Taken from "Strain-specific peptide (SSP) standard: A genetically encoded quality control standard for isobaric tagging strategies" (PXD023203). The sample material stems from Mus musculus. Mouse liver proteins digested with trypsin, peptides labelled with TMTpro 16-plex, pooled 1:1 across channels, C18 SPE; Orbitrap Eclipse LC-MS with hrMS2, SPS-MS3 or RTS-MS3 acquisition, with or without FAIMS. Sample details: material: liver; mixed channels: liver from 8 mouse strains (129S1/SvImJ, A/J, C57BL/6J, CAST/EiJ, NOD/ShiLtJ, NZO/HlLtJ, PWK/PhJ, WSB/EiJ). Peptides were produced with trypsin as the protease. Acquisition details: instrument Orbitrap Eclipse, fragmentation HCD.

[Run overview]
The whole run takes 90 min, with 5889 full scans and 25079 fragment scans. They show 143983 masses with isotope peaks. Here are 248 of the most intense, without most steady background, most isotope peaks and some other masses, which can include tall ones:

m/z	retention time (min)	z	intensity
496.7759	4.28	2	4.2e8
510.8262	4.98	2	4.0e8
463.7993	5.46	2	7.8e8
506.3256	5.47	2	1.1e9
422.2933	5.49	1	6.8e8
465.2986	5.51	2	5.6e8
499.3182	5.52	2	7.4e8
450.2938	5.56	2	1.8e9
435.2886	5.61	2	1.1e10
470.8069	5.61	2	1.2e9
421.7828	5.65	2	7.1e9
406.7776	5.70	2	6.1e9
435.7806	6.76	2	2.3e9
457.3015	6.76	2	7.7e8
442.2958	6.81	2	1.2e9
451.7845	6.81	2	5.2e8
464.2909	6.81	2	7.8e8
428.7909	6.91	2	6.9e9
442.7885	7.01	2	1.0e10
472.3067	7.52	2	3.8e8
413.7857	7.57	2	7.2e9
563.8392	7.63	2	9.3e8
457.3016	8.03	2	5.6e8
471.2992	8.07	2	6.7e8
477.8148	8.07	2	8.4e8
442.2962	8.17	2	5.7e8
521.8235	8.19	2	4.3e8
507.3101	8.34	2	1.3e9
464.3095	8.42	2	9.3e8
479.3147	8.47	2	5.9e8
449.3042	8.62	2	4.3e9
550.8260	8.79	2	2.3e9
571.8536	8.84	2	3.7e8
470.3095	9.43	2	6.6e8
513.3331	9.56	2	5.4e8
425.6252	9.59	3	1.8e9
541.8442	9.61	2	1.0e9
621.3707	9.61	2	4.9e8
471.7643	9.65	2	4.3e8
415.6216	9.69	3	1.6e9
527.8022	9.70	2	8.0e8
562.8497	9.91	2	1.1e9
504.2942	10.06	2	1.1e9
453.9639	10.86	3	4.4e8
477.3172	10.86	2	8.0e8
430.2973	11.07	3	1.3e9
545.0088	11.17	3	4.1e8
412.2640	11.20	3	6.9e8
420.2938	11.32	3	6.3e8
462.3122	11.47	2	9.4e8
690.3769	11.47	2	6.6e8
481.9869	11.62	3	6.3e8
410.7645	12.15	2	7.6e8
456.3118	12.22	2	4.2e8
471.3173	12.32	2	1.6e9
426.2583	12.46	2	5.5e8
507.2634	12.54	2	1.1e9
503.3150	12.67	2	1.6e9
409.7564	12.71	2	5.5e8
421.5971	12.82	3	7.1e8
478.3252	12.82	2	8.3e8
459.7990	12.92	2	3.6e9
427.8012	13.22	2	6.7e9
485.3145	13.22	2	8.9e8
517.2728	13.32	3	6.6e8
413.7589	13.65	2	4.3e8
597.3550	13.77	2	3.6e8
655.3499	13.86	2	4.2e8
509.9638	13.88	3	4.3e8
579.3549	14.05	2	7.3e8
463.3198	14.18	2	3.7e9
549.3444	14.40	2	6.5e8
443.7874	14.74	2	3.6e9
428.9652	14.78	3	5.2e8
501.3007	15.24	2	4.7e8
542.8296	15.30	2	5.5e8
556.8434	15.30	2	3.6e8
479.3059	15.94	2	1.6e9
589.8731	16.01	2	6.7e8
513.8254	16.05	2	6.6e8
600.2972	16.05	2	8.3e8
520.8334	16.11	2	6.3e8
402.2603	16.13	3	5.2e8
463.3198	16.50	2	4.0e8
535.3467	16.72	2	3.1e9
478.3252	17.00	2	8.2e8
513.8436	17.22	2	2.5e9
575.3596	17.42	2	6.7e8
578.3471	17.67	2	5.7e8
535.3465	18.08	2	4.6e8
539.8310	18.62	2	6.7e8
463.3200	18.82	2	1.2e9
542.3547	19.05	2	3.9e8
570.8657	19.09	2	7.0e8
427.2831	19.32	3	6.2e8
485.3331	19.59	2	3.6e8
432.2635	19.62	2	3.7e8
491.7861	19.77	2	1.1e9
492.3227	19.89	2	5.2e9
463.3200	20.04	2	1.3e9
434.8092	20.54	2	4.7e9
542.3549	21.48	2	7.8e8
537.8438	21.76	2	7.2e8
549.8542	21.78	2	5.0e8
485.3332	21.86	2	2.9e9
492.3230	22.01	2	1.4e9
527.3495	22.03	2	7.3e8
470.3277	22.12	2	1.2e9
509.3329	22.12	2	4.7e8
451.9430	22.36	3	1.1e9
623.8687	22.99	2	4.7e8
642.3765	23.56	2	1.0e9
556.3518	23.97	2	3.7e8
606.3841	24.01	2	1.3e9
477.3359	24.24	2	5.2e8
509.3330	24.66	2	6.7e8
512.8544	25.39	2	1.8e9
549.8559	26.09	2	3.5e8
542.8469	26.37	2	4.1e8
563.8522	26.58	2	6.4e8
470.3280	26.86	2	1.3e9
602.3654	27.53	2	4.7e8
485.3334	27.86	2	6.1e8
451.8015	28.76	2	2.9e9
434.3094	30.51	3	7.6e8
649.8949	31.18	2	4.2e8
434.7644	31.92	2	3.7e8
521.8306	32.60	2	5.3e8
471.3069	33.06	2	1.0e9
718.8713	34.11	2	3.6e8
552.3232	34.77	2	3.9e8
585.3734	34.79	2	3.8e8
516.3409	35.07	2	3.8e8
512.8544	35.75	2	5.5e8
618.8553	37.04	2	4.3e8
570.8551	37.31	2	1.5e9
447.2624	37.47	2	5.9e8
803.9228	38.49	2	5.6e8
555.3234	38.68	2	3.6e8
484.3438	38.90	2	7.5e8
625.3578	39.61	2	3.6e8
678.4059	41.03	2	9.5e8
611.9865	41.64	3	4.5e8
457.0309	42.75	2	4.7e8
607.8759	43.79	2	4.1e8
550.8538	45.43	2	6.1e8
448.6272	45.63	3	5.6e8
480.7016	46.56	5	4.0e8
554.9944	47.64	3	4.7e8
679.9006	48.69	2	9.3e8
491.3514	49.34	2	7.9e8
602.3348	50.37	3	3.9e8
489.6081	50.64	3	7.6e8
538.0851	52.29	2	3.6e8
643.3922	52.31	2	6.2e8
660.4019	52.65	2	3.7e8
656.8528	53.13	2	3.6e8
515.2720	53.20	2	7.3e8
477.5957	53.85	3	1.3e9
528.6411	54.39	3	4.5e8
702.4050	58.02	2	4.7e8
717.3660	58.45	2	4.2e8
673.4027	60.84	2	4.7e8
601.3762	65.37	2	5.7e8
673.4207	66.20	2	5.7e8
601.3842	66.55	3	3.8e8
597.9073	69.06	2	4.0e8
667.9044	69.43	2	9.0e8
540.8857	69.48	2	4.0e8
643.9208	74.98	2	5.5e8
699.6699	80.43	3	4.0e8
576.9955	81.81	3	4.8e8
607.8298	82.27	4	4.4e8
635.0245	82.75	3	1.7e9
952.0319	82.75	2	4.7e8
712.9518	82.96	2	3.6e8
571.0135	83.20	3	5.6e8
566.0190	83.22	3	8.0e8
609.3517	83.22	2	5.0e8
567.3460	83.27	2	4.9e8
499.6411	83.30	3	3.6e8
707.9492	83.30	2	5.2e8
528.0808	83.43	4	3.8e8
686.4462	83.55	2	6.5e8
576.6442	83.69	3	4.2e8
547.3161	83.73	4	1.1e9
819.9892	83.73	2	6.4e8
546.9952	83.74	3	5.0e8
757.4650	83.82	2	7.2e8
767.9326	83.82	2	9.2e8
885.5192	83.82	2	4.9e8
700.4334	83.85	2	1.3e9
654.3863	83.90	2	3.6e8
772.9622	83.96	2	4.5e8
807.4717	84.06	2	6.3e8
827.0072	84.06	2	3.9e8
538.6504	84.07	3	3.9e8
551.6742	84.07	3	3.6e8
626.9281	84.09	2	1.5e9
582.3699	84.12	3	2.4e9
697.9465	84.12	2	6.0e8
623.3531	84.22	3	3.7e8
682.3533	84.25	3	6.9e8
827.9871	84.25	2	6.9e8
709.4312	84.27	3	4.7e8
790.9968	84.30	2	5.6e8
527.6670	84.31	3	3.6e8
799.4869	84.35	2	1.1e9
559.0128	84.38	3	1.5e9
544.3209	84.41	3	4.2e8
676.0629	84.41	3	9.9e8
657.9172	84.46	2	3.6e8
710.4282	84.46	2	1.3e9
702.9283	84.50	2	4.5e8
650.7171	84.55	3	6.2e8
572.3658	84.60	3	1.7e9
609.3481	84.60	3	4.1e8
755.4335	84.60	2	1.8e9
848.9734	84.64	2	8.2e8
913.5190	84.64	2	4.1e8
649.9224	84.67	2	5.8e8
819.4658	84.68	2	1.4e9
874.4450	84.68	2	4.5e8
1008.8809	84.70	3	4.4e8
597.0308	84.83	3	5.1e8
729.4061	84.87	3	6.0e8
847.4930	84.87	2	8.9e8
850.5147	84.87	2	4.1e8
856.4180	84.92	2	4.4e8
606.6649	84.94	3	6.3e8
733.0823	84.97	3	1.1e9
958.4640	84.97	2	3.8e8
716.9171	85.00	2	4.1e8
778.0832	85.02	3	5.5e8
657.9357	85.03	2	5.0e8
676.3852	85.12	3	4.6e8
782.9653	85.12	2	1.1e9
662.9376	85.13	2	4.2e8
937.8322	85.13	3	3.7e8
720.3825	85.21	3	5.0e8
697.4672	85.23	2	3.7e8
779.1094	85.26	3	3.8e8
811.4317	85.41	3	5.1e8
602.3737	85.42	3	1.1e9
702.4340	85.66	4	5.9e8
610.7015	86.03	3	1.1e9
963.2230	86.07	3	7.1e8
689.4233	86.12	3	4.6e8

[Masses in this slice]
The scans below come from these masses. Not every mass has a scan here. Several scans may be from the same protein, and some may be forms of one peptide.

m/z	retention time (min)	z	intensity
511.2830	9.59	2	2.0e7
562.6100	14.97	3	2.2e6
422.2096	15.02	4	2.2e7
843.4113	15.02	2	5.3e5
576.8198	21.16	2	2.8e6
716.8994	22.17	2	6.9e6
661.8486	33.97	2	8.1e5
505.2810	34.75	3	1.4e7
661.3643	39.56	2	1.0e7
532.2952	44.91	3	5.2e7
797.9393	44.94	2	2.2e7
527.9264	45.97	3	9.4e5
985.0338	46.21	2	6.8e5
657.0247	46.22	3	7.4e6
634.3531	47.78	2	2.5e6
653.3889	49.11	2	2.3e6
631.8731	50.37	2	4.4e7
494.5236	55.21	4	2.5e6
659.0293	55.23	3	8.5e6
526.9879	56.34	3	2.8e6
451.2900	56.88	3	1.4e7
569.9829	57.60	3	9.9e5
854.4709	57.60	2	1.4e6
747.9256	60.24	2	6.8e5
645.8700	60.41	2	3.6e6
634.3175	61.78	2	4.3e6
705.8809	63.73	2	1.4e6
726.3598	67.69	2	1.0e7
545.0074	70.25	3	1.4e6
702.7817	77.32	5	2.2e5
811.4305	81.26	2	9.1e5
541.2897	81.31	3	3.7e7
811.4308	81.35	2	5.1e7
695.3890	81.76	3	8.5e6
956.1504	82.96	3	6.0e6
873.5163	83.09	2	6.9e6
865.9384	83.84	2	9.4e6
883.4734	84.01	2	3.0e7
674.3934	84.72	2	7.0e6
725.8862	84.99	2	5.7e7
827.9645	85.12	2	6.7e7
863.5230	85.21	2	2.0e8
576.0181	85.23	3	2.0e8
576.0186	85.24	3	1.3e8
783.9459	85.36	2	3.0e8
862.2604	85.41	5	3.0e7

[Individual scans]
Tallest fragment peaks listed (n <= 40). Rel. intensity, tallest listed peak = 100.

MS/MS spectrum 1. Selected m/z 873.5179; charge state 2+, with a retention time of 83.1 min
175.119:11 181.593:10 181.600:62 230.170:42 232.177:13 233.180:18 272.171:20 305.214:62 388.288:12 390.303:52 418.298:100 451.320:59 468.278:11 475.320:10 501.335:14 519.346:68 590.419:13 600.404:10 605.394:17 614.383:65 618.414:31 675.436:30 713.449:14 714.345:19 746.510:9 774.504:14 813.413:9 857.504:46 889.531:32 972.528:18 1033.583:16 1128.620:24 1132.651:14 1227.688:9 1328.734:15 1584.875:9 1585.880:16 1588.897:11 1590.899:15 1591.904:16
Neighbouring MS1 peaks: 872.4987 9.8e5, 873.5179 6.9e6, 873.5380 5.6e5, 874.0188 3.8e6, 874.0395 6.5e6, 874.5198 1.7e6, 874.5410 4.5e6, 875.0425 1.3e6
Hits:
- [TMTpro]-ITVGVDGSVYK[TMTpro] (99%)
Explained peaks: 305.214 = tag ion; 390.303 = a1; 418.298 = b1; 451.320 = y1; 501.335 = b2-H2O; 519.346 = b2; 590.419 = a3; 600.404 = b3-H2O; 614.383 = y2; 618.414 = b3; 675.436 = b4; 713.449 = y3; 746.510 = a5; 774.504 = b5; 857.504 = y5; 889.531 = b6; 972.528 = y6; 1033.583 = b8; 1128.620 = y8; 1132.651 = b9; 1227.688 = y9; 1328.734 = y10

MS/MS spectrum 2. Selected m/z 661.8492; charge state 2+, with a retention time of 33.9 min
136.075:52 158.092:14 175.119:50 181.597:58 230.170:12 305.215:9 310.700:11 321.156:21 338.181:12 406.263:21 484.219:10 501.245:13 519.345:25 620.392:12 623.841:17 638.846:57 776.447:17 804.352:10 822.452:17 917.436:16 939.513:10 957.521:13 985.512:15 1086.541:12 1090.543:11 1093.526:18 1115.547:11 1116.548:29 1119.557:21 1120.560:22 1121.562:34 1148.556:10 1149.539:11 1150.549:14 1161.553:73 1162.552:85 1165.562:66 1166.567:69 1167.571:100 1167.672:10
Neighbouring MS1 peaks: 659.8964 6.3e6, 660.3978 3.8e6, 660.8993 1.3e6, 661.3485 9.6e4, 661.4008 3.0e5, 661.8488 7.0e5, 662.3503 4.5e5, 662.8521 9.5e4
Hits:
- [TMTpro]-TITSS[Formyl]YYR (45%)
- [TMTpro]-TITS[Formyl]SYYR (45%)
The fragments leave the site open.
Explained peaks (top candidate): 136.075 = Y immonium; 158.092 = y1-NH3; 175.119 = y1; 305.215 = tag ion; 321.156 = y2-NH3; 338.181 = y2; 406.263 = b1; 484.219 = y3-NH3; 501.245 = y3; 519.345 = b2; 620.392 = b3; 804.352 = y6; 822.452 = b5; 917.436 = y7; 957.521 = a6; 985.512 = b6

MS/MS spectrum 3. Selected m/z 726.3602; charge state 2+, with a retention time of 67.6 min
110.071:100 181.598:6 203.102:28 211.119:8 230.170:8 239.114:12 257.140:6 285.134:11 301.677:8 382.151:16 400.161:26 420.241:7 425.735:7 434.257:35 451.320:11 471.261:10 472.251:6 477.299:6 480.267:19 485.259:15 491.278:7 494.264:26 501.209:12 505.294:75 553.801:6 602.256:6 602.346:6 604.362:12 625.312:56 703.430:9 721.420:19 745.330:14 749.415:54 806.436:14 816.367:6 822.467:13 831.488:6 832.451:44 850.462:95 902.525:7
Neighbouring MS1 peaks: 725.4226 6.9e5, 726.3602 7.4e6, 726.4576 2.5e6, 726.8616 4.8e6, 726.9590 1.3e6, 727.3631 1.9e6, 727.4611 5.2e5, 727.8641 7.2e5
Hits:
- [TMTpro]-EAPFTHFDPS (99%)
Explained peaks: 110.071 = H immonium; 203.102 = y2; 211.119 = internal TH-CO; 239.114 = internal TH; 257.140 = internal HF-CO; 285.134 = internal HF; 400.161 = internal HFD; 434.257 = b1; 477.299 = a2; 485.259 = b6-H2O^2+; 494.264 = b6^2+; 501.209 = internal THFD; 505.294 = b2; 602.256 = y5; 602.346 = b3; 625.312 = b8^2+; 721.420 = a4; 745.330 = internal PFTHFD; 749.415 = b4; 822.467 = a5; 832.451 = b5-H2O; 850.462 = b5

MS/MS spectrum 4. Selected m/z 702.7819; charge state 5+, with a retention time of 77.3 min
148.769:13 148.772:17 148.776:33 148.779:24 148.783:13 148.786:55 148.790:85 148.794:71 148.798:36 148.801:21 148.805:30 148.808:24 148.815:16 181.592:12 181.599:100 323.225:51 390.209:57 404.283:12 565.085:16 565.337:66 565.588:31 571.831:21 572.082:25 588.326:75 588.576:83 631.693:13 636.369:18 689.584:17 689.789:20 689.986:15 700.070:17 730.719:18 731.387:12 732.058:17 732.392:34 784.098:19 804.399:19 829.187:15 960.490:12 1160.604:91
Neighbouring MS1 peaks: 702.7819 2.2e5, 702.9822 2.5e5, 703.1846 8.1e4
Hits: not identified

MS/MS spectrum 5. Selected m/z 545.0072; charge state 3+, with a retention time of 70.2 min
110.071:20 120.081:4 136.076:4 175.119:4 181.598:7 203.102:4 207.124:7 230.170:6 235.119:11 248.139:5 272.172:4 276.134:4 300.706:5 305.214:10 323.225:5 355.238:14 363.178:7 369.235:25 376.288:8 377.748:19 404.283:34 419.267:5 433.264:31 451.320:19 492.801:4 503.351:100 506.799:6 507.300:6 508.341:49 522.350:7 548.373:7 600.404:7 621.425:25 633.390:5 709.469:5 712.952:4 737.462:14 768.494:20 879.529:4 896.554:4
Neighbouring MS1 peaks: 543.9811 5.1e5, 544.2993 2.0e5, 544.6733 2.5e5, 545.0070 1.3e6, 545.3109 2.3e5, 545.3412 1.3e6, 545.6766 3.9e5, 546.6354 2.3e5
Hits:
- [TMTpro]-VVPHQFIGK[TMTpro] (99%)
Explained peaks: 110.071 = H immonium; 120.081 = F immonium; 207.124 = internal PH-CO; 235.119 = internal PH; 248.139 = internal QF-CO; 276.134 = internal QF; 305.214 = tag ion; 363.178 = internal PHQ; 369.235 = b4^2+; 376.288 = a1; 404.283 = b1; 433.264 = b5^2+; 451.320 = y1; 503.351 = b2; 506.799 = b6^2+; 507.300 = b6^2+ isotope; 508.341 = y2; 600.404 = b3; 621.425 = y3; 709.469 = a4; 737.462 = b4; 768.494 = y4; 879.529 = y5-NH3; 896.554 = y5

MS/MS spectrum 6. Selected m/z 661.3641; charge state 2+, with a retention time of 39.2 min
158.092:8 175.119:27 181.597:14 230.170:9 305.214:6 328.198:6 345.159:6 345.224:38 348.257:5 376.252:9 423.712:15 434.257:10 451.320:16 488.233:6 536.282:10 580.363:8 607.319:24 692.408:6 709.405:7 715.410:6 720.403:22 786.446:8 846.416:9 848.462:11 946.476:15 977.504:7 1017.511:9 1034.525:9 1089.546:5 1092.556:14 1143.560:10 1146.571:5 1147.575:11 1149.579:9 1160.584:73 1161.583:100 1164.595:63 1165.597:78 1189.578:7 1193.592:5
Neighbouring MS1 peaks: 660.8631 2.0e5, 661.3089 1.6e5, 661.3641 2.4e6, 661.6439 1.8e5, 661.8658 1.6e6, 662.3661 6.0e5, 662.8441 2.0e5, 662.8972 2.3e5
Hits:
- [TMTpro]-AC[Carbamidomethyl]ALQEGLR (99%)
Explained peaks: 158.092 = y1-NH3; 175.119 = y1; 305.214 = tag ion; 328.198 = y3-NH3; 345.159 = internal C[Carbamidomethyl]AL; 345.224 = y3; 348.257 = a1; 376.252 = b1; 536.282 = b2; 607.319 = b3; 692.408 = a4; 715.410 = y6; 720.403 = b4; 786.446 = y7; 848.462 = b5; 946.476 = y8; 977.504 = b6; 1034.525 = b7

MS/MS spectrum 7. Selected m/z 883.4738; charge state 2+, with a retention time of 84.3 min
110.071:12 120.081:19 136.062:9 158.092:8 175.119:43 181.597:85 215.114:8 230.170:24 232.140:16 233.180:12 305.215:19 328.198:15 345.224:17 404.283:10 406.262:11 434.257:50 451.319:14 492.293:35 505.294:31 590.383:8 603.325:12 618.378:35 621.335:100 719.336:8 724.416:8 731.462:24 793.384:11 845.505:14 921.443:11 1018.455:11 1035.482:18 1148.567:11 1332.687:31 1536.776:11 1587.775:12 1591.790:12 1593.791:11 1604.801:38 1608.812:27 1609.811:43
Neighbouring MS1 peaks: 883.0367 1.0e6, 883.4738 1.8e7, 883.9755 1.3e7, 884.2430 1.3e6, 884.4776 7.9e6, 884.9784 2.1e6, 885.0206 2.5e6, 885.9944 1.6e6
Hits:
- [TMTpro]-EALLNQGDEFLGR (99%)
Explained peaks: 120.081 = F immonium; 158.092 = y1-NH3; 175.119 = y1; 215.114 = y2-NH3; 232.140 = y2; 305.215 = tag ion; 328.198 = y3-NH3; 345.224 = y3; 406.262 = a1; 434.257 = b1; 492.293 = y4; 505.294 = b2; 590.383 = a3; 603.325 = y5-H2O; 618.378 = b3; 621.335 = y5; 719.336 = y6-NH3; 731.462 = b4; 793.384 = y7; 845.505 = b5; 921.443 = y8; 1018.455 = y9-NH3; 1035.482 = y9; 1148.567 = y10; 1332.687 = y12

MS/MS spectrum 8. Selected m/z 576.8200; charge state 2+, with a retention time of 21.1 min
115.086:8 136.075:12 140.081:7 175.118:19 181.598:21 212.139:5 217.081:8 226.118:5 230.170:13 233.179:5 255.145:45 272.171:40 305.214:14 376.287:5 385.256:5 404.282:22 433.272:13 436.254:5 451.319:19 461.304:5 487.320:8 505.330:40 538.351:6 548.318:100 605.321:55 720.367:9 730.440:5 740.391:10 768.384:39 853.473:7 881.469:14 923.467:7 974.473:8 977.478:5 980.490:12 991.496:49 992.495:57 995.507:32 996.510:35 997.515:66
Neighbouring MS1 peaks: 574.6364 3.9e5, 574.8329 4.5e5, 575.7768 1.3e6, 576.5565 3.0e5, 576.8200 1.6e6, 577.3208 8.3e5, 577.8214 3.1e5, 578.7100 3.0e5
Hits:
- [TMTpro]-QGDYIPR (99%)
Explained peaks: 136.075 = Y immonium; 175.118 = y1; 255.145 = y2-NH3; 272.171 = y2; 305.214 = tag ion; 385.256 = y3; 433.272 = b1; 548.318 = y4; 605.321 = b3; 720.367 = y6; 740.391 = a4; 768.384 = b4; 853.473 = a5; 881.469 = b5

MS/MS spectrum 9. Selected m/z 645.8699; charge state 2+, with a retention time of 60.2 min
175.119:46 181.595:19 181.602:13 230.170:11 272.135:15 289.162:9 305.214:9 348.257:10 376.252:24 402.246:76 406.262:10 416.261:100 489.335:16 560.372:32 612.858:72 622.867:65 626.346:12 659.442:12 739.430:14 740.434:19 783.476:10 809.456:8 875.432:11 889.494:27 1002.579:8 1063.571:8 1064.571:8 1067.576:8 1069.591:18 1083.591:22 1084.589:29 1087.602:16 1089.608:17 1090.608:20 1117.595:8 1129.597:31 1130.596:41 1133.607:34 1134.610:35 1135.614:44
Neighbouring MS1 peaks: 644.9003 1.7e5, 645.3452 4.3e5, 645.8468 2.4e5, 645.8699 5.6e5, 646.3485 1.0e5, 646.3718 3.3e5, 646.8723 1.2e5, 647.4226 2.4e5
Hits:
- [TMTpro]-ALAVS[Formyl]DLNR (90%)
Explained peaks: 175.119 = y1; 272.135 = y2-NH3; 289.162 = y2; 305.214 = tag ion; 348.257 = a1; 376.252 = b1; 402.246 = y3; 489.335 = b2; 560.372 = b3; 659.442 = b4; 889.494 = b6; 1002.579 = b7

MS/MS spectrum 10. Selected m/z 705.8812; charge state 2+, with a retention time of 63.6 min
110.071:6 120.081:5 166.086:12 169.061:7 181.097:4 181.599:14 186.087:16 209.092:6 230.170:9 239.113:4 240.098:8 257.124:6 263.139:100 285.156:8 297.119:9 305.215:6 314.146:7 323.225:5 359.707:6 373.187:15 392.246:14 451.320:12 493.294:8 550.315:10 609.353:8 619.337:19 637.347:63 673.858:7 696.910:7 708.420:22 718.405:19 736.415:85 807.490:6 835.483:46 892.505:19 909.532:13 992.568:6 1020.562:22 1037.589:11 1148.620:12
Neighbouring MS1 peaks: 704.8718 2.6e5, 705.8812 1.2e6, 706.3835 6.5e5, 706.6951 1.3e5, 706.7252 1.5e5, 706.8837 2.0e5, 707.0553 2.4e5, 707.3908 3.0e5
Hits:
- [TMTpro]-STGSVVGQQPF (99%)
Explained peaks: 120.081 = F immonium; 166.086 = y1; 186.087 = internal GQ; 257.124 = internal QQ; 263.139 = y2; 285.156 = internal VGQ; 305.215 = tag ion; 314.146 = internal GQQ; 373.187 = y3-H2O; 392.246 = b1; 493.294 = b2; 550.315 = b3; 609.353 = a4; 619.337 = b4-H2O; 637.347 = b4; 708.420 = a5; 718.405 = b5-H2O; 736.415 = b5; 807.490 = a6; 835.483 = b6; 892.505 = b7; 992.568 = a8; 1020.562 = b8; 1148.620 = b9

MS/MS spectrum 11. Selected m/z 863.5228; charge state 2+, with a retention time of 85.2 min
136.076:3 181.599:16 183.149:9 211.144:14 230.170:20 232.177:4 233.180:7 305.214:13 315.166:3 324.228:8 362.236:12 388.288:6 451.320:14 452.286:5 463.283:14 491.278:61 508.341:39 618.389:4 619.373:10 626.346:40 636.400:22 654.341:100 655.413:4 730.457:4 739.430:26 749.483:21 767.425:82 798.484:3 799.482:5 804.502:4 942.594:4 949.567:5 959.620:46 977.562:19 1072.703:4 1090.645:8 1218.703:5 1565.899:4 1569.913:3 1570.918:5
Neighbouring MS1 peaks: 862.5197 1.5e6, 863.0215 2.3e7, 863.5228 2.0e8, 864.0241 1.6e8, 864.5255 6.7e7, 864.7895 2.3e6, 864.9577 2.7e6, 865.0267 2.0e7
Hits:
- [TMTpro]-GEYLPLLQGK[TMTpro] (99%)
Explained peaks: 136.076 = Y immonium; 183.149 = internal LP-CO; 211.144 = internal LP; 305.214 = tag ion; 324.228 = internal LPL; 362.236 = b1; 451.320 = y1; 452.286 = internal PLLQ; 463.283 = a2; 491.278 = b2; 508.341 = y2; 618.389 = y8^2+; 619.373 = y3-NH3; 626.346 = a3; 636.400 = y3; 654.341 = b3; 739.430 = a4; 749.483 = y4; 767.425 = b4; 942.594 = y6-NH3; 949.567 = a6; 959.620 = y6; 977.562 = b6; 1072.703 = y7; 1090.645 = b7; 1218.703 = b8

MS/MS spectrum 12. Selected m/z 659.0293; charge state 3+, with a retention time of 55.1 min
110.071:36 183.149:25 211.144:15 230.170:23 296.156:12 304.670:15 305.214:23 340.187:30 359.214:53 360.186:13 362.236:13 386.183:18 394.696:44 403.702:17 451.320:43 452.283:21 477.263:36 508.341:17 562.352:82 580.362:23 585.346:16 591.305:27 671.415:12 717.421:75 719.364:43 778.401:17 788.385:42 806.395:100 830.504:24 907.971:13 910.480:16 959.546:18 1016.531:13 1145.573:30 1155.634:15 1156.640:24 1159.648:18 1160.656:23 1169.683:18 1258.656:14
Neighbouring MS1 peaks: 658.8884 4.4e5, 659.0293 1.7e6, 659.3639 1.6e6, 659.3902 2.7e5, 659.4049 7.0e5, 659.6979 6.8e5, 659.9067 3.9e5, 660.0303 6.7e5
Hits:
- [TMTpro]-GDNQSPIELHT[Formyl]K[TMTpro] (90%)
Explained peaks: 110.071 = H immonium; 183.149 = internal PI-CO; 211.144 = internal PI; 305.214 = tag ion; 340.187 = internal PIE; 359.214 = y3^2+; 362.236 = b1; 451.320 = y1; 477.263 = b2; 562.352 = y2-H2O; 580.362 = y2; 585.346 = y7^2+; 591.305 = b3; 717.421 = y3; 719.364 = b4; 778.401 = a5; 788.385 = b5-H2O; 806.395 = b5; 830.504 = y4; 959.546 = y5; 1016.531 = b7; 1145.573 = b8; 1169.683 = y7; 1258.656 = b9

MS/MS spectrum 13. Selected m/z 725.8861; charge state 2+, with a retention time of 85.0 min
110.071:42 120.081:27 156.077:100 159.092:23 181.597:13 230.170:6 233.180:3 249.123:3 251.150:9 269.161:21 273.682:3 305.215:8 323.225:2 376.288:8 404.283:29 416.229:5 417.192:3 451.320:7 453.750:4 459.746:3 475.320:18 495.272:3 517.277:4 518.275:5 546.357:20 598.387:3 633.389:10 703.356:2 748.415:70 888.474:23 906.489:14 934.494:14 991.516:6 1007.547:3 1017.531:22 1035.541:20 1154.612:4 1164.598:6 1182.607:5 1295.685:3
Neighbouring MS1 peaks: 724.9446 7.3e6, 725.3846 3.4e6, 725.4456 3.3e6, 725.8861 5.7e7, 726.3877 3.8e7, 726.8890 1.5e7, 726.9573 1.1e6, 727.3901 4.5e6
Hits:
- [TMTpro]-VAASDWTFLH (99%)
Explained peaks: 110.071 = H immonium; 120.081 = F immonium; 156.077 = y1; 159.092 = W immonium; 249.123 = internal TF; 251.150 = y2-H2O; 269.161 = y2; 305.215 = tag ion; 376.288 = a1; 404.283 = b1; 416.229 = y3; 475.320 = b2; 517.277 = y4; 546.357 = b3; 633.389 = b4; 703.356 = y5; 748.415 = b5; 906.489 = a6; 934.494 = b6; 1007.547 = a7; 1017.531 = b7-H2O; 1035.541 = b7; 1154.612 = a8; 1164.598 = b8-H2O; 1182.607 = b8; 1295.685 = b9

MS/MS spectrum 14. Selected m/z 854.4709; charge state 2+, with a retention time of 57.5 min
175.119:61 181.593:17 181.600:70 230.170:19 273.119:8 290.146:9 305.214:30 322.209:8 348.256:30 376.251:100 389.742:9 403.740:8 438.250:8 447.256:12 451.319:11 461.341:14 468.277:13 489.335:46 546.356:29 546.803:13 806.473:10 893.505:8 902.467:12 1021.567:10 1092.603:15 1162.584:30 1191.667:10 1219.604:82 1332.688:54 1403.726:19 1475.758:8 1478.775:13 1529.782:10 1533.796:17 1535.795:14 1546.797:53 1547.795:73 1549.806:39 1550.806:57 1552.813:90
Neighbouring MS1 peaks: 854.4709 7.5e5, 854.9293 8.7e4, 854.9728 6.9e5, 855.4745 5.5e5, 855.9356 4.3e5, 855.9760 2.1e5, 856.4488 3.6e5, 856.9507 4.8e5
Hits:
- [TMTpro]-AIGPYSQAVQVDR (99%)
Explained peaks: 175.119 = y1; 273.119 = y2-NH3; 290.146 = y2; 305.214 = tag ion; 348.256 = a1; 376.251 = b1; 461.341 = a2; 489.335 = b2; 546.356 = b3; 806.473 = b5; 893.505 = b6; 902.467 = y8; 1021.567 = b7; 1092.603 = b8; 1162.584 = y10; 1191.667 = b9; 1219.604 = y11; 1332.688 = y12

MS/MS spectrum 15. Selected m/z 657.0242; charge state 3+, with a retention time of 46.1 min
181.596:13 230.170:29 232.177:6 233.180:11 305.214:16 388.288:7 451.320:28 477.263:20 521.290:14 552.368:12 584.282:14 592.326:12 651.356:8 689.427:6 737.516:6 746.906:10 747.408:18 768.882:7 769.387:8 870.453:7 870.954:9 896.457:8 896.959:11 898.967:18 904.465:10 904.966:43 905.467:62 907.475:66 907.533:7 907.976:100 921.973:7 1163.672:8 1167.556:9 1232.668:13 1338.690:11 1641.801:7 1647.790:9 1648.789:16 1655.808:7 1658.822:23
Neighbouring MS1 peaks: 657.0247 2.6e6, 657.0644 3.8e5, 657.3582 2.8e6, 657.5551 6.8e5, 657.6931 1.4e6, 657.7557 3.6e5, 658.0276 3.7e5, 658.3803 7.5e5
Against scan 12, this peptide measures about 6.02 Da lighter. The peaks in common include scan 12's b2 and y1. Shifted by that mass: that scan's y7 to 1163.672.
Hits:
- [TMTpro]-GDNQSPIELHTK[TMTpro] and a sodium ion in place of a proton (+21.982 Da), position not fixed by the fragments (90%)
Explained peaks: 305.214 = tag ion; 451.320 = y1; 477.263 = b2; 552.368 = y2; 651.356 = precursor-NH3^3+; 689.427 = y3; 746.906 = y10^2+; 1163.672 = y7; 1167.556 = b8

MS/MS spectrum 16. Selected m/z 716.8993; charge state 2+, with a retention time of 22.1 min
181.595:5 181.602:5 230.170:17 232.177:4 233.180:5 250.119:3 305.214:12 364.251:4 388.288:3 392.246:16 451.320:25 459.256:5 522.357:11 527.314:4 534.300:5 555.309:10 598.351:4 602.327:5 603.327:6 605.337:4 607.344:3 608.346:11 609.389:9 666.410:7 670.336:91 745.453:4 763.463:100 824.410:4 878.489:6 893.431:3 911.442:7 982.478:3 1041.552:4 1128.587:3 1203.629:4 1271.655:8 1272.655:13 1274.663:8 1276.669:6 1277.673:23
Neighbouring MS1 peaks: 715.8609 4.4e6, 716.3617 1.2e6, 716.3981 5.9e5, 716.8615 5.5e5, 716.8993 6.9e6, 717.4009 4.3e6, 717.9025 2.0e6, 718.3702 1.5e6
Hits:
- [TMTpro]-SYDPGSAK[TMTpro] (99%)
Explained peaks: 305.214 = tag ion; 364.251 = a1; 392.246 = b1; 451.320 = y1; 522.357 = y2; 527.314 = a2; 555.309 = b2; 609.389 = y3; 666.410 = y4; 670.336 = b3; 745.453 = y5-H2O; 763.463 = y5; 824.410 = b5; 878.489 = y6; 893.431 = b6-H2O; 911.442 = b6; 982.478 = b7; 1041.552 = y7

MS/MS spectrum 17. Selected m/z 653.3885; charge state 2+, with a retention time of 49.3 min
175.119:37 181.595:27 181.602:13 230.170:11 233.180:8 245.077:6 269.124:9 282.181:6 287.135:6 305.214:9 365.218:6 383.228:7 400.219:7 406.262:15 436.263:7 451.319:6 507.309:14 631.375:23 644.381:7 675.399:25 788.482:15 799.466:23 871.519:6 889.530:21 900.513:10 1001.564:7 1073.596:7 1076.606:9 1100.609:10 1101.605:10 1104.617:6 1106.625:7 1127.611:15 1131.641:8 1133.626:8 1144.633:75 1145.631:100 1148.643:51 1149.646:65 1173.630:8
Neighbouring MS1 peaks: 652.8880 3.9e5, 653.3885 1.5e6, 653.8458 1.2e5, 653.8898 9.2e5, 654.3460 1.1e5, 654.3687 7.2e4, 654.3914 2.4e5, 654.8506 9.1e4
Hits:
- [TMTpro]-TTPALTIER (99%)
Explained peaks: 175.119 = y1; 282.181 = internal PAL; 287.135 = y2-NH3; 305.214 = tag ion; 383.228 = internal TPAL; 400.219 = y3-NH3; 406.262 = b1; 507.309 = b2; 631.375 = y5; 644.381 = precursor-H2O^2+; 675.399 = b4; 788.482 = b5; 799.466 = y7; 871.519 = b6-H2O; 889.530 = b6; 900.513 = y8

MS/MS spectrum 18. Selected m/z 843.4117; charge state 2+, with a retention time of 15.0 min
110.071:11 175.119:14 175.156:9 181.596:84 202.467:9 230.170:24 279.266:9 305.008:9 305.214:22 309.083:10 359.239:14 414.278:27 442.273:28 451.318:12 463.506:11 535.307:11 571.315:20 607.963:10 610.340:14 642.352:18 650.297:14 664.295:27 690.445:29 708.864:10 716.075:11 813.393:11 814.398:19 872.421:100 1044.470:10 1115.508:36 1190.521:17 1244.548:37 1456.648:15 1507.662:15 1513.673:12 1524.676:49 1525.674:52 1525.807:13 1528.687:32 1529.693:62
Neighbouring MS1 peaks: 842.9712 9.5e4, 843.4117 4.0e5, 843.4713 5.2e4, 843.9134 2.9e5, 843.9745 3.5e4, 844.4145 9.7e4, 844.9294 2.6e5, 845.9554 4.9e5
Hits:
- [TMTpro]-HEAGDMMGGHAIR (99%)
Explained peaks: 110.071 = H immonium; 175.119 = y1; 305.214 = tag ion; 359.239 = y3; 414.278 = a1; 442.273 = b1; 571.315 = b2; 610.340 = y6; 642.352 = b3; 664.295 = b10^2+; 814.398 = b5; 872.421 = y8; 1044.470 = y10; 1115.508 = y11; 1190.521 = b9; 1244.548 = y12

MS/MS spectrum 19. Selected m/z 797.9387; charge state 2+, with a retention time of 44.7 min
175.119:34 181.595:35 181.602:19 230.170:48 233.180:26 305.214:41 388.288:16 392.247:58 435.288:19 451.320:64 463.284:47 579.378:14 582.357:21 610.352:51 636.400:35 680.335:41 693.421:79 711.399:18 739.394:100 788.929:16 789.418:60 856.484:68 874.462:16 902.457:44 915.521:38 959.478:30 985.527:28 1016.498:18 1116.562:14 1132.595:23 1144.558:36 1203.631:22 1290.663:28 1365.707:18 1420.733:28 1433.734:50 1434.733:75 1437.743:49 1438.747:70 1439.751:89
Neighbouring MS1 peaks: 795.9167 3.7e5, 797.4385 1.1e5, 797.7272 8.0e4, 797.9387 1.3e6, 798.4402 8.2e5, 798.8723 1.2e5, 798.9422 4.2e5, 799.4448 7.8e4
Hits:
- [TMTpro]-SAFEYGGQK[TMTpro] (99%)
Explained peaks: 305.214 = tag ion; 392.247 = b1; 435.288 = a2; 451.320 = y1; 463.284 = b2; 579.378 = y2; 582.357 = a3; 610.352 = b3; 636.400 = y3; 693.421 = y4; 711.399 = a4; 739.394 = b4; 788.929 = precursor-H2O^2+; 856.484 = y5; 874.462 = a5; 902.457 = b5; 959.478 = b6; 985.527 = y6; 1016.498 = b7; 1116.562 = a8; 1132.595 = y7; 1144.558 = b8; 1203.631 = y8

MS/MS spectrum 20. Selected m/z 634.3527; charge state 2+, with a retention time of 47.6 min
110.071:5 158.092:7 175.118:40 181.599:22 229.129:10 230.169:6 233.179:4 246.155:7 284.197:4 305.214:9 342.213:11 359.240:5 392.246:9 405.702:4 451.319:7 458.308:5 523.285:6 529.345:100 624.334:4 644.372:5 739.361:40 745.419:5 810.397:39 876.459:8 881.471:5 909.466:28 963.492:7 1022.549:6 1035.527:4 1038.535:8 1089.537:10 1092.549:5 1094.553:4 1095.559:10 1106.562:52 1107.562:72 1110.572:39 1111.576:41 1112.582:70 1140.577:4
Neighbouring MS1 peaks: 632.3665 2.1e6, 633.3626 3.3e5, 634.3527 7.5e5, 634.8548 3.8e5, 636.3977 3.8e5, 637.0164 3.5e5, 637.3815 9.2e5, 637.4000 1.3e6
Hits:
- [TMTpro]-SMTDAVLAR (99%)
Explained peaks: 158.092 = y1-NH3; 175.118 = y1; 229.129 = y2-NH3; 246.155 = y2; 284.197 = internal AVL; 305.214 = tag ion; 342.213 = y3-NH3; 359.240 = y3; 392.246 = b1; 458.308 = y4; 523.285 = b2; 529.345 = y5; 624.334 = b3; 644.372 = y6; 739.361 = b4; 745.419 = y7; 810.397 = b5; 876.459 = y8; 881.471 = a6; 909.466 = b6; 1022.549 = b7

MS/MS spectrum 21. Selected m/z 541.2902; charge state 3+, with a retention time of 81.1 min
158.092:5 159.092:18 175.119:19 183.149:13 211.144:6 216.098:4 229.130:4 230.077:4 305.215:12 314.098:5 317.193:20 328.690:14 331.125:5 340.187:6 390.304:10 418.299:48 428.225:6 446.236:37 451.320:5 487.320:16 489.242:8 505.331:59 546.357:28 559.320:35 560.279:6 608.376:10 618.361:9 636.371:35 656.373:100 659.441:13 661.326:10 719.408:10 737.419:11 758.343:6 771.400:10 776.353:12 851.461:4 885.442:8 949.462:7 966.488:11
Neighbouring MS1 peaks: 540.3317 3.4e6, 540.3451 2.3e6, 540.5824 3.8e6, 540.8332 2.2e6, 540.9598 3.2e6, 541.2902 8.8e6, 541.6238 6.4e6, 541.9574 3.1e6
Hits:
- [TMTpro]-LSMTNDPLEAAR (99%)
Explained peaks: 158.092 = y1-NH3; 175.119 = y1; 183.149 = internal PL-CO; 211.144 = internal PL; 216.098 = internal TN; 229.130 = y2-NH3; 230.077 = internal ND; 305.215 = tag ion; 317.193 = y3; 328.690 = y6^2+; 331.125 = internal TND; 340.187 = internal PLE; 390.304 = a1; 418.299 = b1; 428.225 = y4-H2O; 446.236 = y4; 487.320 = b2-H2O; 505.331 = b2; 559.320 = y5; 608.376 = a3; 618.361 = b3-H2O; 636.371 = b3; 656.373 = y6; 719.408 = b4-H2O; 737.419 = b4; 771.400 = y7; 851.461 = b5; 885.442 = y8; 949.462 = b6-NH3; 966.488 = b6

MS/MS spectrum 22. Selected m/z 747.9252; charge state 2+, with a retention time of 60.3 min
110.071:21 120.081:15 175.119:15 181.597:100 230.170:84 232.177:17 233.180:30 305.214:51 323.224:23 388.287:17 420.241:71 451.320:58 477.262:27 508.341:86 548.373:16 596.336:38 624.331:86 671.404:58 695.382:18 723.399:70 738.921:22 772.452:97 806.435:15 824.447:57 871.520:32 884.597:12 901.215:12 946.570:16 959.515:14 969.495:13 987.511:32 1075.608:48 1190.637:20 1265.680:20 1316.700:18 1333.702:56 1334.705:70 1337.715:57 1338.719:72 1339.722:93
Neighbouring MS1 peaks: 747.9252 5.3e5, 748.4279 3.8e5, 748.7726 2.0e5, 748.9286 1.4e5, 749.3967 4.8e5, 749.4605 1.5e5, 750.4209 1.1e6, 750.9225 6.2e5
Hits:
- [TMTpro]-DGFVTYGK[TMTpro] (99%)
Explained peaks: 120.081 = F immonium; 305.214 = tag ion; 420.241 = b1; 451.320 = y1; 477.262 = b2; 508.341 = y2; 596.336 = a3; 624.331 = b3; 671.404 = y3; 723.399 = b4; 738.921 = precursor-H2O^2+; 772.452 = y4; 806.435 = b5-H2O; 824.447 = b5; 871.520 = y5; 959.515 = a6; 969.495 = b6-H2O; 987.511 = b6; 1075.608 = y7

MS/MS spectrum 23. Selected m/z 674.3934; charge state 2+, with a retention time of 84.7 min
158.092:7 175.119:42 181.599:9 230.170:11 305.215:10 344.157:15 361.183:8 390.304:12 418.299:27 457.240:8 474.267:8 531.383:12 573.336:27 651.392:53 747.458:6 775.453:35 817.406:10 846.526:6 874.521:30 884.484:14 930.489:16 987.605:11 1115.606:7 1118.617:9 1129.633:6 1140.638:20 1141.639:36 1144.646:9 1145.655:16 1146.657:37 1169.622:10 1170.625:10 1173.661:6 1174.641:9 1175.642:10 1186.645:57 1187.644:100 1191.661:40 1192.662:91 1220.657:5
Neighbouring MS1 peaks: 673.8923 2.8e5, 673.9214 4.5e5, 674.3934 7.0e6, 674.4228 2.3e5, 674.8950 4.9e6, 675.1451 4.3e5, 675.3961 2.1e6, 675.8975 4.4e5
Hits:
- [TMTpro]-LIS[Formyl]EVIGER (90%)
Explained peaks: 158.092 = y1-NH3; 175.119 = y1; 305.215 = tag ion; 344.157 = y3-NH3; 361.183 = y3; 390.304 = a1; 418.299 = b1; 457.240 = y4-NH3; 474.267 = y4; 531.383 = b2; 573.336 = y5; 747.458 = a4; 775.453 = b4; 817.406 = y7; 846.526 = a5; 874.521 = b5; 930.489 = y8; 987.605 = b6; 1173.661 = b8

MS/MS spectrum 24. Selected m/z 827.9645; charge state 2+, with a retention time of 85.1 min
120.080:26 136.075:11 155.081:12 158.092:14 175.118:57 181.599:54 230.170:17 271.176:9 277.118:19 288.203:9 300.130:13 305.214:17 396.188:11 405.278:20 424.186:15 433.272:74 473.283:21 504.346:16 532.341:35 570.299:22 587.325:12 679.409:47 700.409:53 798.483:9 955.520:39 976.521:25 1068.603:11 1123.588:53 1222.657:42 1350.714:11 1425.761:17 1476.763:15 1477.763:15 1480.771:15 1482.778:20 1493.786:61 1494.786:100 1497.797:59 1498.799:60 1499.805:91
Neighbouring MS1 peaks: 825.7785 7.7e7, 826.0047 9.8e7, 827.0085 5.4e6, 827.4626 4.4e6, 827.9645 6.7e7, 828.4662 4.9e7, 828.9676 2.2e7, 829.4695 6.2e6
Hits:
- [TMTpro]-QVFFELNGQLR (99%)
Explained peaks: 120.080 = F immonium; 158.092 = y1-NH3; 175.118 = y1; 271.176 = y2-NH3; 277.118 = internal FE; 288.203 = y2; 300.130 = internal NGQ; 305.214 = tag ion; 405.278 = a1; 424.186 = internal FFE; 433.272 = b1; 473.283 = y4; 504.346 = a2; 532.341 = b2; 570.299 = y5-NH3; 587.325 = y5; 679.409 = b3; 700.409 = y6; 955.520 = b5; 976.521 = y8; 1068.603 = b6; 1123.588 = y9; 1222.657 = y10

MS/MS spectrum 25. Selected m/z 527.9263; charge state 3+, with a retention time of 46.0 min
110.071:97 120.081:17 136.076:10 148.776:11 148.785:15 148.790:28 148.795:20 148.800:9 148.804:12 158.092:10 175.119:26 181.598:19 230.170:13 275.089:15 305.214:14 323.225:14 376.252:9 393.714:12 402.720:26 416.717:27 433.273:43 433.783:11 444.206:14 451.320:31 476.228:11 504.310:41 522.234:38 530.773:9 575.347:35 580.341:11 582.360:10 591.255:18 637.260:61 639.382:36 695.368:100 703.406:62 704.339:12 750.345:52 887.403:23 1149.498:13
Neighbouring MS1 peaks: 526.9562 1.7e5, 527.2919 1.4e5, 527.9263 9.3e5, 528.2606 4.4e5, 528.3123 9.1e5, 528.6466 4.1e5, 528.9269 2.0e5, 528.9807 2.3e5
Hits:
- [TMTpro]-QFDHLDS[Formyl]TMR (50%)
- [TMTpro]-QFDHLDST[Formyl]MR (40%)
The fragments leave the site open.
Explained peaks (top candidate): 110.071 = H immonium; 120.081 = F immonium; 158.092 = y1-NH3; 175.119 = y1; 305.214 = tag ion; 416.717 = b4^2+; 433.273 = b1; 444.206 = y7^2+; 522.234 = y4; 530.773 = b6^2+; 580.341 = b2; 637.260 = y5; 695.368 = b3; 750.345 = y6; 887.403 = y7; 1149.498 = y9

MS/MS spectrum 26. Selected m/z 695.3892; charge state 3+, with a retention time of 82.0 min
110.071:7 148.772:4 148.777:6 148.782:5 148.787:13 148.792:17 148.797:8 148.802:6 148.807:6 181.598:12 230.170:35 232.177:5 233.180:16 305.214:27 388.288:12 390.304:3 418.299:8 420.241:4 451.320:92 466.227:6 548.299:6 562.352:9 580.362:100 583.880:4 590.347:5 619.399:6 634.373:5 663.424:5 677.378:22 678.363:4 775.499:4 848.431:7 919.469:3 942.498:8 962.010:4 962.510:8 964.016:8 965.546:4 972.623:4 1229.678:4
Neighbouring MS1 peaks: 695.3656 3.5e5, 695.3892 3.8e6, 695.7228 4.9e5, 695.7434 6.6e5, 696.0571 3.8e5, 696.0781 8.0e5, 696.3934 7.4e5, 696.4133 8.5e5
Hits:
- [TMTpro]-ETVPNVPQEALEK[TMTpro], carrying a sodium ion in place of a proton (+21.982 Da) at an undetermined site (40%)
Explained peaks: 305.214 = tag ion; 451.320 = y1; 562.352 = y2-H2O; 580.362 = y2; 634.373 = b3; 677.378 = y9^2+

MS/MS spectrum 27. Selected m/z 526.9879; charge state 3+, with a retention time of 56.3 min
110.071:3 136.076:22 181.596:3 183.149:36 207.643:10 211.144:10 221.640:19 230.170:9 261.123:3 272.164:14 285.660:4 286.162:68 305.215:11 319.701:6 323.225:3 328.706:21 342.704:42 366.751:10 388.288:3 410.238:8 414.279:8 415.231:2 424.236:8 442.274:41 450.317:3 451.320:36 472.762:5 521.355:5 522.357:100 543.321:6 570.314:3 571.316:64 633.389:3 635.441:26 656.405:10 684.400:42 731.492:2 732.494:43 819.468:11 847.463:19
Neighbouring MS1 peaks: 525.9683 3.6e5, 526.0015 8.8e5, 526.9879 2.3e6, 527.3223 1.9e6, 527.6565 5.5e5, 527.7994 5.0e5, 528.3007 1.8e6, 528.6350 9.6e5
Hits:
- [TMTpro]-HELYPIAK[TMTpro] (99%)
Explained peaks: 110.071 = H immonium; 136.076 = Y immonium; 183.149 = internal PI-CO; 211.144 = internal PI; 221.640 = b1^2+; 261.123 = internal YP; 286.162 = b2^2+; 305.215 = tag ion; 342.704 = b3^2+; 366.751 = y4^2+; 414.279 = a1; 415.231 = b4-H2O^2+; 424.236 = b4^2+; 442.274 = b1; 451.320 = y1; 472.762 = b5^2+; 522.357 = y2; 543.321 = a2; 571.316 = b2; 635.441 = y3; 656.405 = a3; 684.400 = b3; 732.494 = y4; 819.468 = a4; 847.463 = b4

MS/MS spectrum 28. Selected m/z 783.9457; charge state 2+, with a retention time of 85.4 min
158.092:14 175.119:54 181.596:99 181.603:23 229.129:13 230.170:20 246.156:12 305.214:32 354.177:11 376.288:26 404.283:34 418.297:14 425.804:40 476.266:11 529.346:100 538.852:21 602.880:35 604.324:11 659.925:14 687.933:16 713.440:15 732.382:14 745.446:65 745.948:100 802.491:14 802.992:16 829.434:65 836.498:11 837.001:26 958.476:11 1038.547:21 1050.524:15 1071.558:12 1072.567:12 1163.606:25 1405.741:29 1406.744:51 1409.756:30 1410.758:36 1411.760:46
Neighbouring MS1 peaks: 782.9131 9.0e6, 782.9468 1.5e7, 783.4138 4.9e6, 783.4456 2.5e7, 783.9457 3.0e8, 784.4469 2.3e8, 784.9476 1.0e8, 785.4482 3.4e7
Relative to scan 20, the neutral mass is about 299.19 Da heavier. Shared peaks include that scan's y1, y2 and y5. Shifted by that mass: that scan's b4 to 1038.547 (b7 here).
Hits:
- [TMTpro]-VLSSMTDAVLAR (99%)
Explained peaks: 158.092 = y1-NH3; 175.119 = y1; 229.129 = y2-NH3; 246.156 = y2; 305.214 = tag ion; 376.288 = a1; 404.283 = b1; 529.346 = y5; 1038.547 = b7; 1050.524 = y10; 1163.606 = y11

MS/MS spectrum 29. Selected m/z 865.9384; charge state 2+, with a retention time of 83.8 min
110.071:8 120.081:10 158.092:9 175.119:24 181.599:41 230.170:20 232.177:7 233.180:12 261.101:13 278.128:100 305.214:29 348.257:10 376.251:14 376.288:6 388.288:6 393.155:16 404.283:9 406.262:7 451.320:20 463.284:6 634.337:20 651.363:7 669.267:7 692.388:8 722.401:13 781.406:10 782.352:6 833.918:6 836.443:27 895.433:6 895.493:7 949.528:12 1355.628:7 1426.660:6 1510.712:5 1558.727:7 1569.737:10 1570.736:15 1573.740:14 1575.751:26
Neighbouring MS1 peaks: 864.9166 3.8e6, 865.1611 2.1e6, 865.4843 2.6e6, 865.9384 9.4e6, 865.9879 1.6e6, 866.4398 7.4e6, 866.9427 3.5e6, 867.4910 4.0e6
Hits:
- [TMTpro]-ASSTANLIFEDCR (99%)
Explained peaks: 120.081 = F immonium; 158.092 = y1-NH3; 175.119 = y1; 261.101 = y2-NH3; 278.128 = y2; 305.214 = tag ion; 348.257 = a1; 376.251 = b1; 393.155 = y3; 463.284 = b2; 651.363 = b4; 669.267 = y5; 722.401 = b5; 782.352 = y6; 836.443 = b6; 895.433 = y7; 949.528 = b7; 1355.628 = y12

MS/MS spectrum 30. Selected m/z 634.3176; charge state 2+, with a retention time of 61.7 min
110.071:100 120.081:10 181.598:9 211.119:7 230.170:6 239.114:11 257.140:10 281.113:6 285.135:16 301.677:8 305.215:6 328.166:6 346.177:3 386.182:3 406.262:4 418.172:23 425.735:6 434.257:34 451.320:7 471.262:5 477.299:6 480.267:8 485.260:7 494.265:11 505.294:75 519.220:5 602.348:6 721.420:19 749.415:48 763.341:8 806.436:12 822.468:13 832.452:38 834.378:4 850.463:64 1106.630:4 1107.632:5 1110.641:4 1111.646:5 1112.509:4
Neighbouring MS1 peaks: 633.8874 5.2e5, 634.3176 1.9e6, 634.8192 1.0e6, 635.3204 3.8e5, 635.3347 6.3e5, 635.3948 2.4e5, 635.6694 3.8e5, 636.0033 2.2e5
Compared with scan 3, the neutral mass is about 184.09 Da lighter. Shared peaks include scan 3's b1, b2, b3, b4, b5 and b6^2+. Moved by the same mass: scan 3's y5 to 418.172 (y3 here).
Hits:
- [TMTpro]-EAPFTHFD (99%)
Explained peaks: 110.071 = H immonium; 120.081 = F immonium; 211.119 = internal TH-CO; 239.114 = internal TH; 257.140 = internal HF-CO; 281.113 = y2; 285.135 = internal HF; 305.215 = tag ion; 328.166 = internal PFT-H2O; 346.177 = internal PFT; 386.182 = internal FTH; 406.262 = a1; 418.172 = y3; 434.257 = b1; 477.299 = a2; 485.260 = b6-H2O^2+; 494.265 = b6^2+; 505.294 = b2; 519.220 = y4; 602.348 = b3; 721.420 = a4; 749.415 = b4; 763.341 = y6; 822.468 = a5; 832.452 = b5-H2O; 834.378 = y7; 850.463 = b5

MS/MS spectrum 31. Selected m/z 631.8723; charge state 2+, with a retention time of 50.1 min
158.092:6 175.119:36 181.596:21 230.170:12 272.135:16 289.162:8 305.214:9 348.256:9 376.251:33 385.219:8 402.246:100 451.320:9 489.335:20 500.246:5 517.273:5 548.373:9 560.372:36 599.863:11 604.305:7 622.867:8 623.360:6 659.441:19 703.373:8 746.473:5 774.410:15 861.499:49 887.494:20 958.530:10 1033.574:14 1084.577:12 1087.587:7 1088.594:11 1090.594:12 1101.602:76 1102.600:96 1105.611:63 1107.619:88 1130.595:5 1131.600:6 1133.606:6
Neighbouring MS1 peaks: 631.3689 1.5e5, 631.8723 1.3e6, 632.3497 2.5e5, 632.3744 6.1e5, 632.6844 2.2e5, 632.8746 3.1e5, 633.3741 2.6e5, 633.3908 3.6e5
Relative to scan 9, this peptide measures about 28.00 Da lighter. Recurring here: scan 9's b1, b2, b3, b4, y1, y2 and y3. Moved by the same mass: that scan's b6 to 861.499.
Hits:
- [TMTpro]-ALAVSDLNR (99%)
Explained peaks: 158.092 = y1-NH3; 175.119 = y1; 272.135 = y2-NH3; 289.162 = y2; 305.214 = tag ion; 348.256 = a1; 376.251 = b1; 385.219 = y3-NH3; 402.246 = y3; 489.335 = b2; 500.246 = y4-NH3; 517.273 = y4; 560.372 = b3; 604.305 = y5; 622.867 = precursor-H2O^2+; 623.360 = precursor-NH3^2+; 659.441 = b4; 703.373 = y6; 746.473 = b5; 774.410 = y7; 861.499 = b6; 887.494 = y8

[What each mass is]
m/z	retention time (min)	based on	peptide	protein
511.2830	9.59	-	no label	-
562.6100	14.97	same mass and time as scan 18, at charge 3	[TMTpro]-HEAGDMMGGHAIR	Ctsb
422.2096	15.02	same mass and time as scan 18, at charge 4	[TMTpro]-HEAGDMMGGHAIR	Ctsb
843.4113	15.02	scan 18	[TMTpro]-HEAGDMMGGHAIR	Ctsb
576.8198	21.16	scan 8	[TMTpro]-QGDYIPR	Acad10
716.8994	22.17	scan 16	[TMTpro]-SYDPGSAK[TMTpro]	Ca3
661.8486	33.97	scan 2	[TMTpro]-TITSS[Formyl]YYR (site uncertain)	Rab1a (or a close relative)
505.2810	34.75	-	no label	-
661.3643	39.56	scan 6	[TMTpro]-AC[Carbamidomethyl]ALQEGLR	Ftcd
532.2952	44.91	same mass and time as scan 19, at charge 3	[TMTpro]-SAFEYGGQK[TMTpro]	Aldh4a1
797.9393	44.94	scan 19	[TMTpro]-SAFEYGGQK[TMTpro]	Aldh4a1
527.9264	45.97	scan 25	[TMTpro]-QFDHLDS[Formyl]TMR (site uncertain)	Ftcd
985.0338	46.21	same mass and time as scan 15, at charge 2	[TMTpro]-GDNQSPIELHTK[TMTpro] with a sodium ion in place of a proton (+21.982 Da) (unlocalised)	Ca3
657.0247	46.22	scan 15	[TMTpro]-GDNQSPIELHTK[TMTpro] and a sodium ion in place of a proton (+21.982 Da), position not fixed by the fragments	Ca3
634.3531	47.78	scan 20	[TMTpro]-SMTDAVLAR	Otc
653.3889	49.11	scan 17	[TMTpro]-TTPALTIER	Sds
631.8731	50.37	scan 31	[TMTpro]-ALAVSDLNR	Pc
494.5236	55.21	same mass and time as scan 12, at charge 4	[TMTpro]-GDNQSPIELHT[Formyl]K[TMTpro]	Ca3
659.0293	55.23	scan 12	[TMTpro]-GDNQSPIELHT[Formyl]K[TMTpro]	Ca3
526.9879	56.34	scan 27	[TMTpro]-HELYPIAK[TMTpro]	Ca3
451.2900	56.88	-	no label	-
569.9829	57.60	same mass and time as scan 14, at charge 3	[TMTpro]-AIGPYSQAVQVDR	Rida
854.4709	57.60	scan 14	[TMTpro]-AIGPYSQAVQVDR	Rida
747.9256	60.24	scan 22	[TMTpro]-DGFVTYGK[TMTpro]	Mrc1
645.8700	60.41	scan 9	[TMTpro]-ALAVS[Formyl]DLNR	Pc
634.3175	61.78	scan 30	[TMTpro]-EAPFTHFD	Ca3
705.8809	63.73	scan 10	[TMTpro]-STGSVVGQQPF	Aldh4a1
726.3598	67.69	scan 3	[TMTpro]-EAPFTHFDPS	Ca3
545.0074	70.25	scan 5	[TMTpro]-VVPHQFIGK[TMTpro]	Gpd1
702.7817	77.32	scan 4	no label	-
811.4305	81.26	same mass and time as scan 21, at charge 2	[TMTpro]-LSMTNDPLEAAR	Otc
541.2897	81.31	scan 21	[TMTpro]-LSMTNDPLEAAR	Otc
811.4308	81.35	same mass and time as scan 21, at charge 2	[TMTpro]-LSMTNDPLEAAR	Otc
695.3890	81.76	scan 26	[TMTpro]-ETVPNVPQEALEK[TMTpro], carrying a sodium ion in place of a proton (+21.982 Da) at an undetermined site (only a guess)	Vwa8, if the peptide is right
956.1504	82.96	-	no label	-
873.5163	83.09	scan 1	[TMTpro]-ITVGVDGSVYK[TMTpro]	Gck
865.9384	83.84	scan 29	[TMTpro]-ASSTANLIFEDCR	Acads
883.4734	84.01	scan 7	[TMTpro]-EALLNQGDEFLGR	Cyp2c23
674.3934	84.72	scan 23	[TMTpro]-LIS[Formyl]EVIGER	Gpd1
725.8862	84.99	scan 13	[TMTpro]-VAASDWTFLH	Otc
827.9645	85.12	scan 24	[TMTpro]-QVFFELNGQLR	Pc
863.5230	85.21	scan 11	[TMTpro]-GEYLPLLQGK[TMTpro]	Otc
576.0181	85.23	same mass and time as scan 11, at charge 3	[TMTpro]-GEYLPLLQGK[TMTpro]	Otc
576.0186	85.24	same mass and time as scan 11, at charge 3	[TMTpro]-GEYLPLLQGK[TMTpro]	Otc
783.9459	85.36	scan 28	[TMTpro]-VLSSMTDAVLAR	Otc
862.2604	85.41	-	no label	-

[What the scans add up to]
- Scans 3, 12, 15, 16, 27 and 30: 5 peptides of Carbonic anhydrase 3 (Ca3, P16015). These scans cover residues 17-36, 50-57 and 172-181 of its 260 residues.
- Scans 5 and 23: 2 peptides of Glycerol-3-phosphate dehydrogenase [NAD(+)], cytoplasmic (Gpd1, P13707). These scans cover residues 92-100 and 131-139 of its 349 residues.
- Scans 6 and 25: 2 peptides of Formimidoyltransferase-cyclodeaminase (Ftcd, Q91XD4). These scans cover residues 383-392 and 437-445 of its 541 residues.
- Scans 9, 24 and 31: 2 peptides of Pyruvate carboxylase, mitochondrial (Pc, Q05920). These scans cover residues 1062-1070 and 1075-1085 of its 1178 residues.
- Scans 10 and 19: 2 peptides of Delta-1-pyrroline-5-carboxylate dehydrogenase, mitochondrial (Aldh4a1, Q8CHT0). These scans cover residues 338-346 and 509-519 of its 562 residues.
- Scans 11, 13, 20, 21 and 28: 5 peptides of Ornithine transcarbamylase, mitochondrial (Otc, P11725). These scans cover residues 71-80, 130-141, 244-255 and 293-302 of its 354 residues.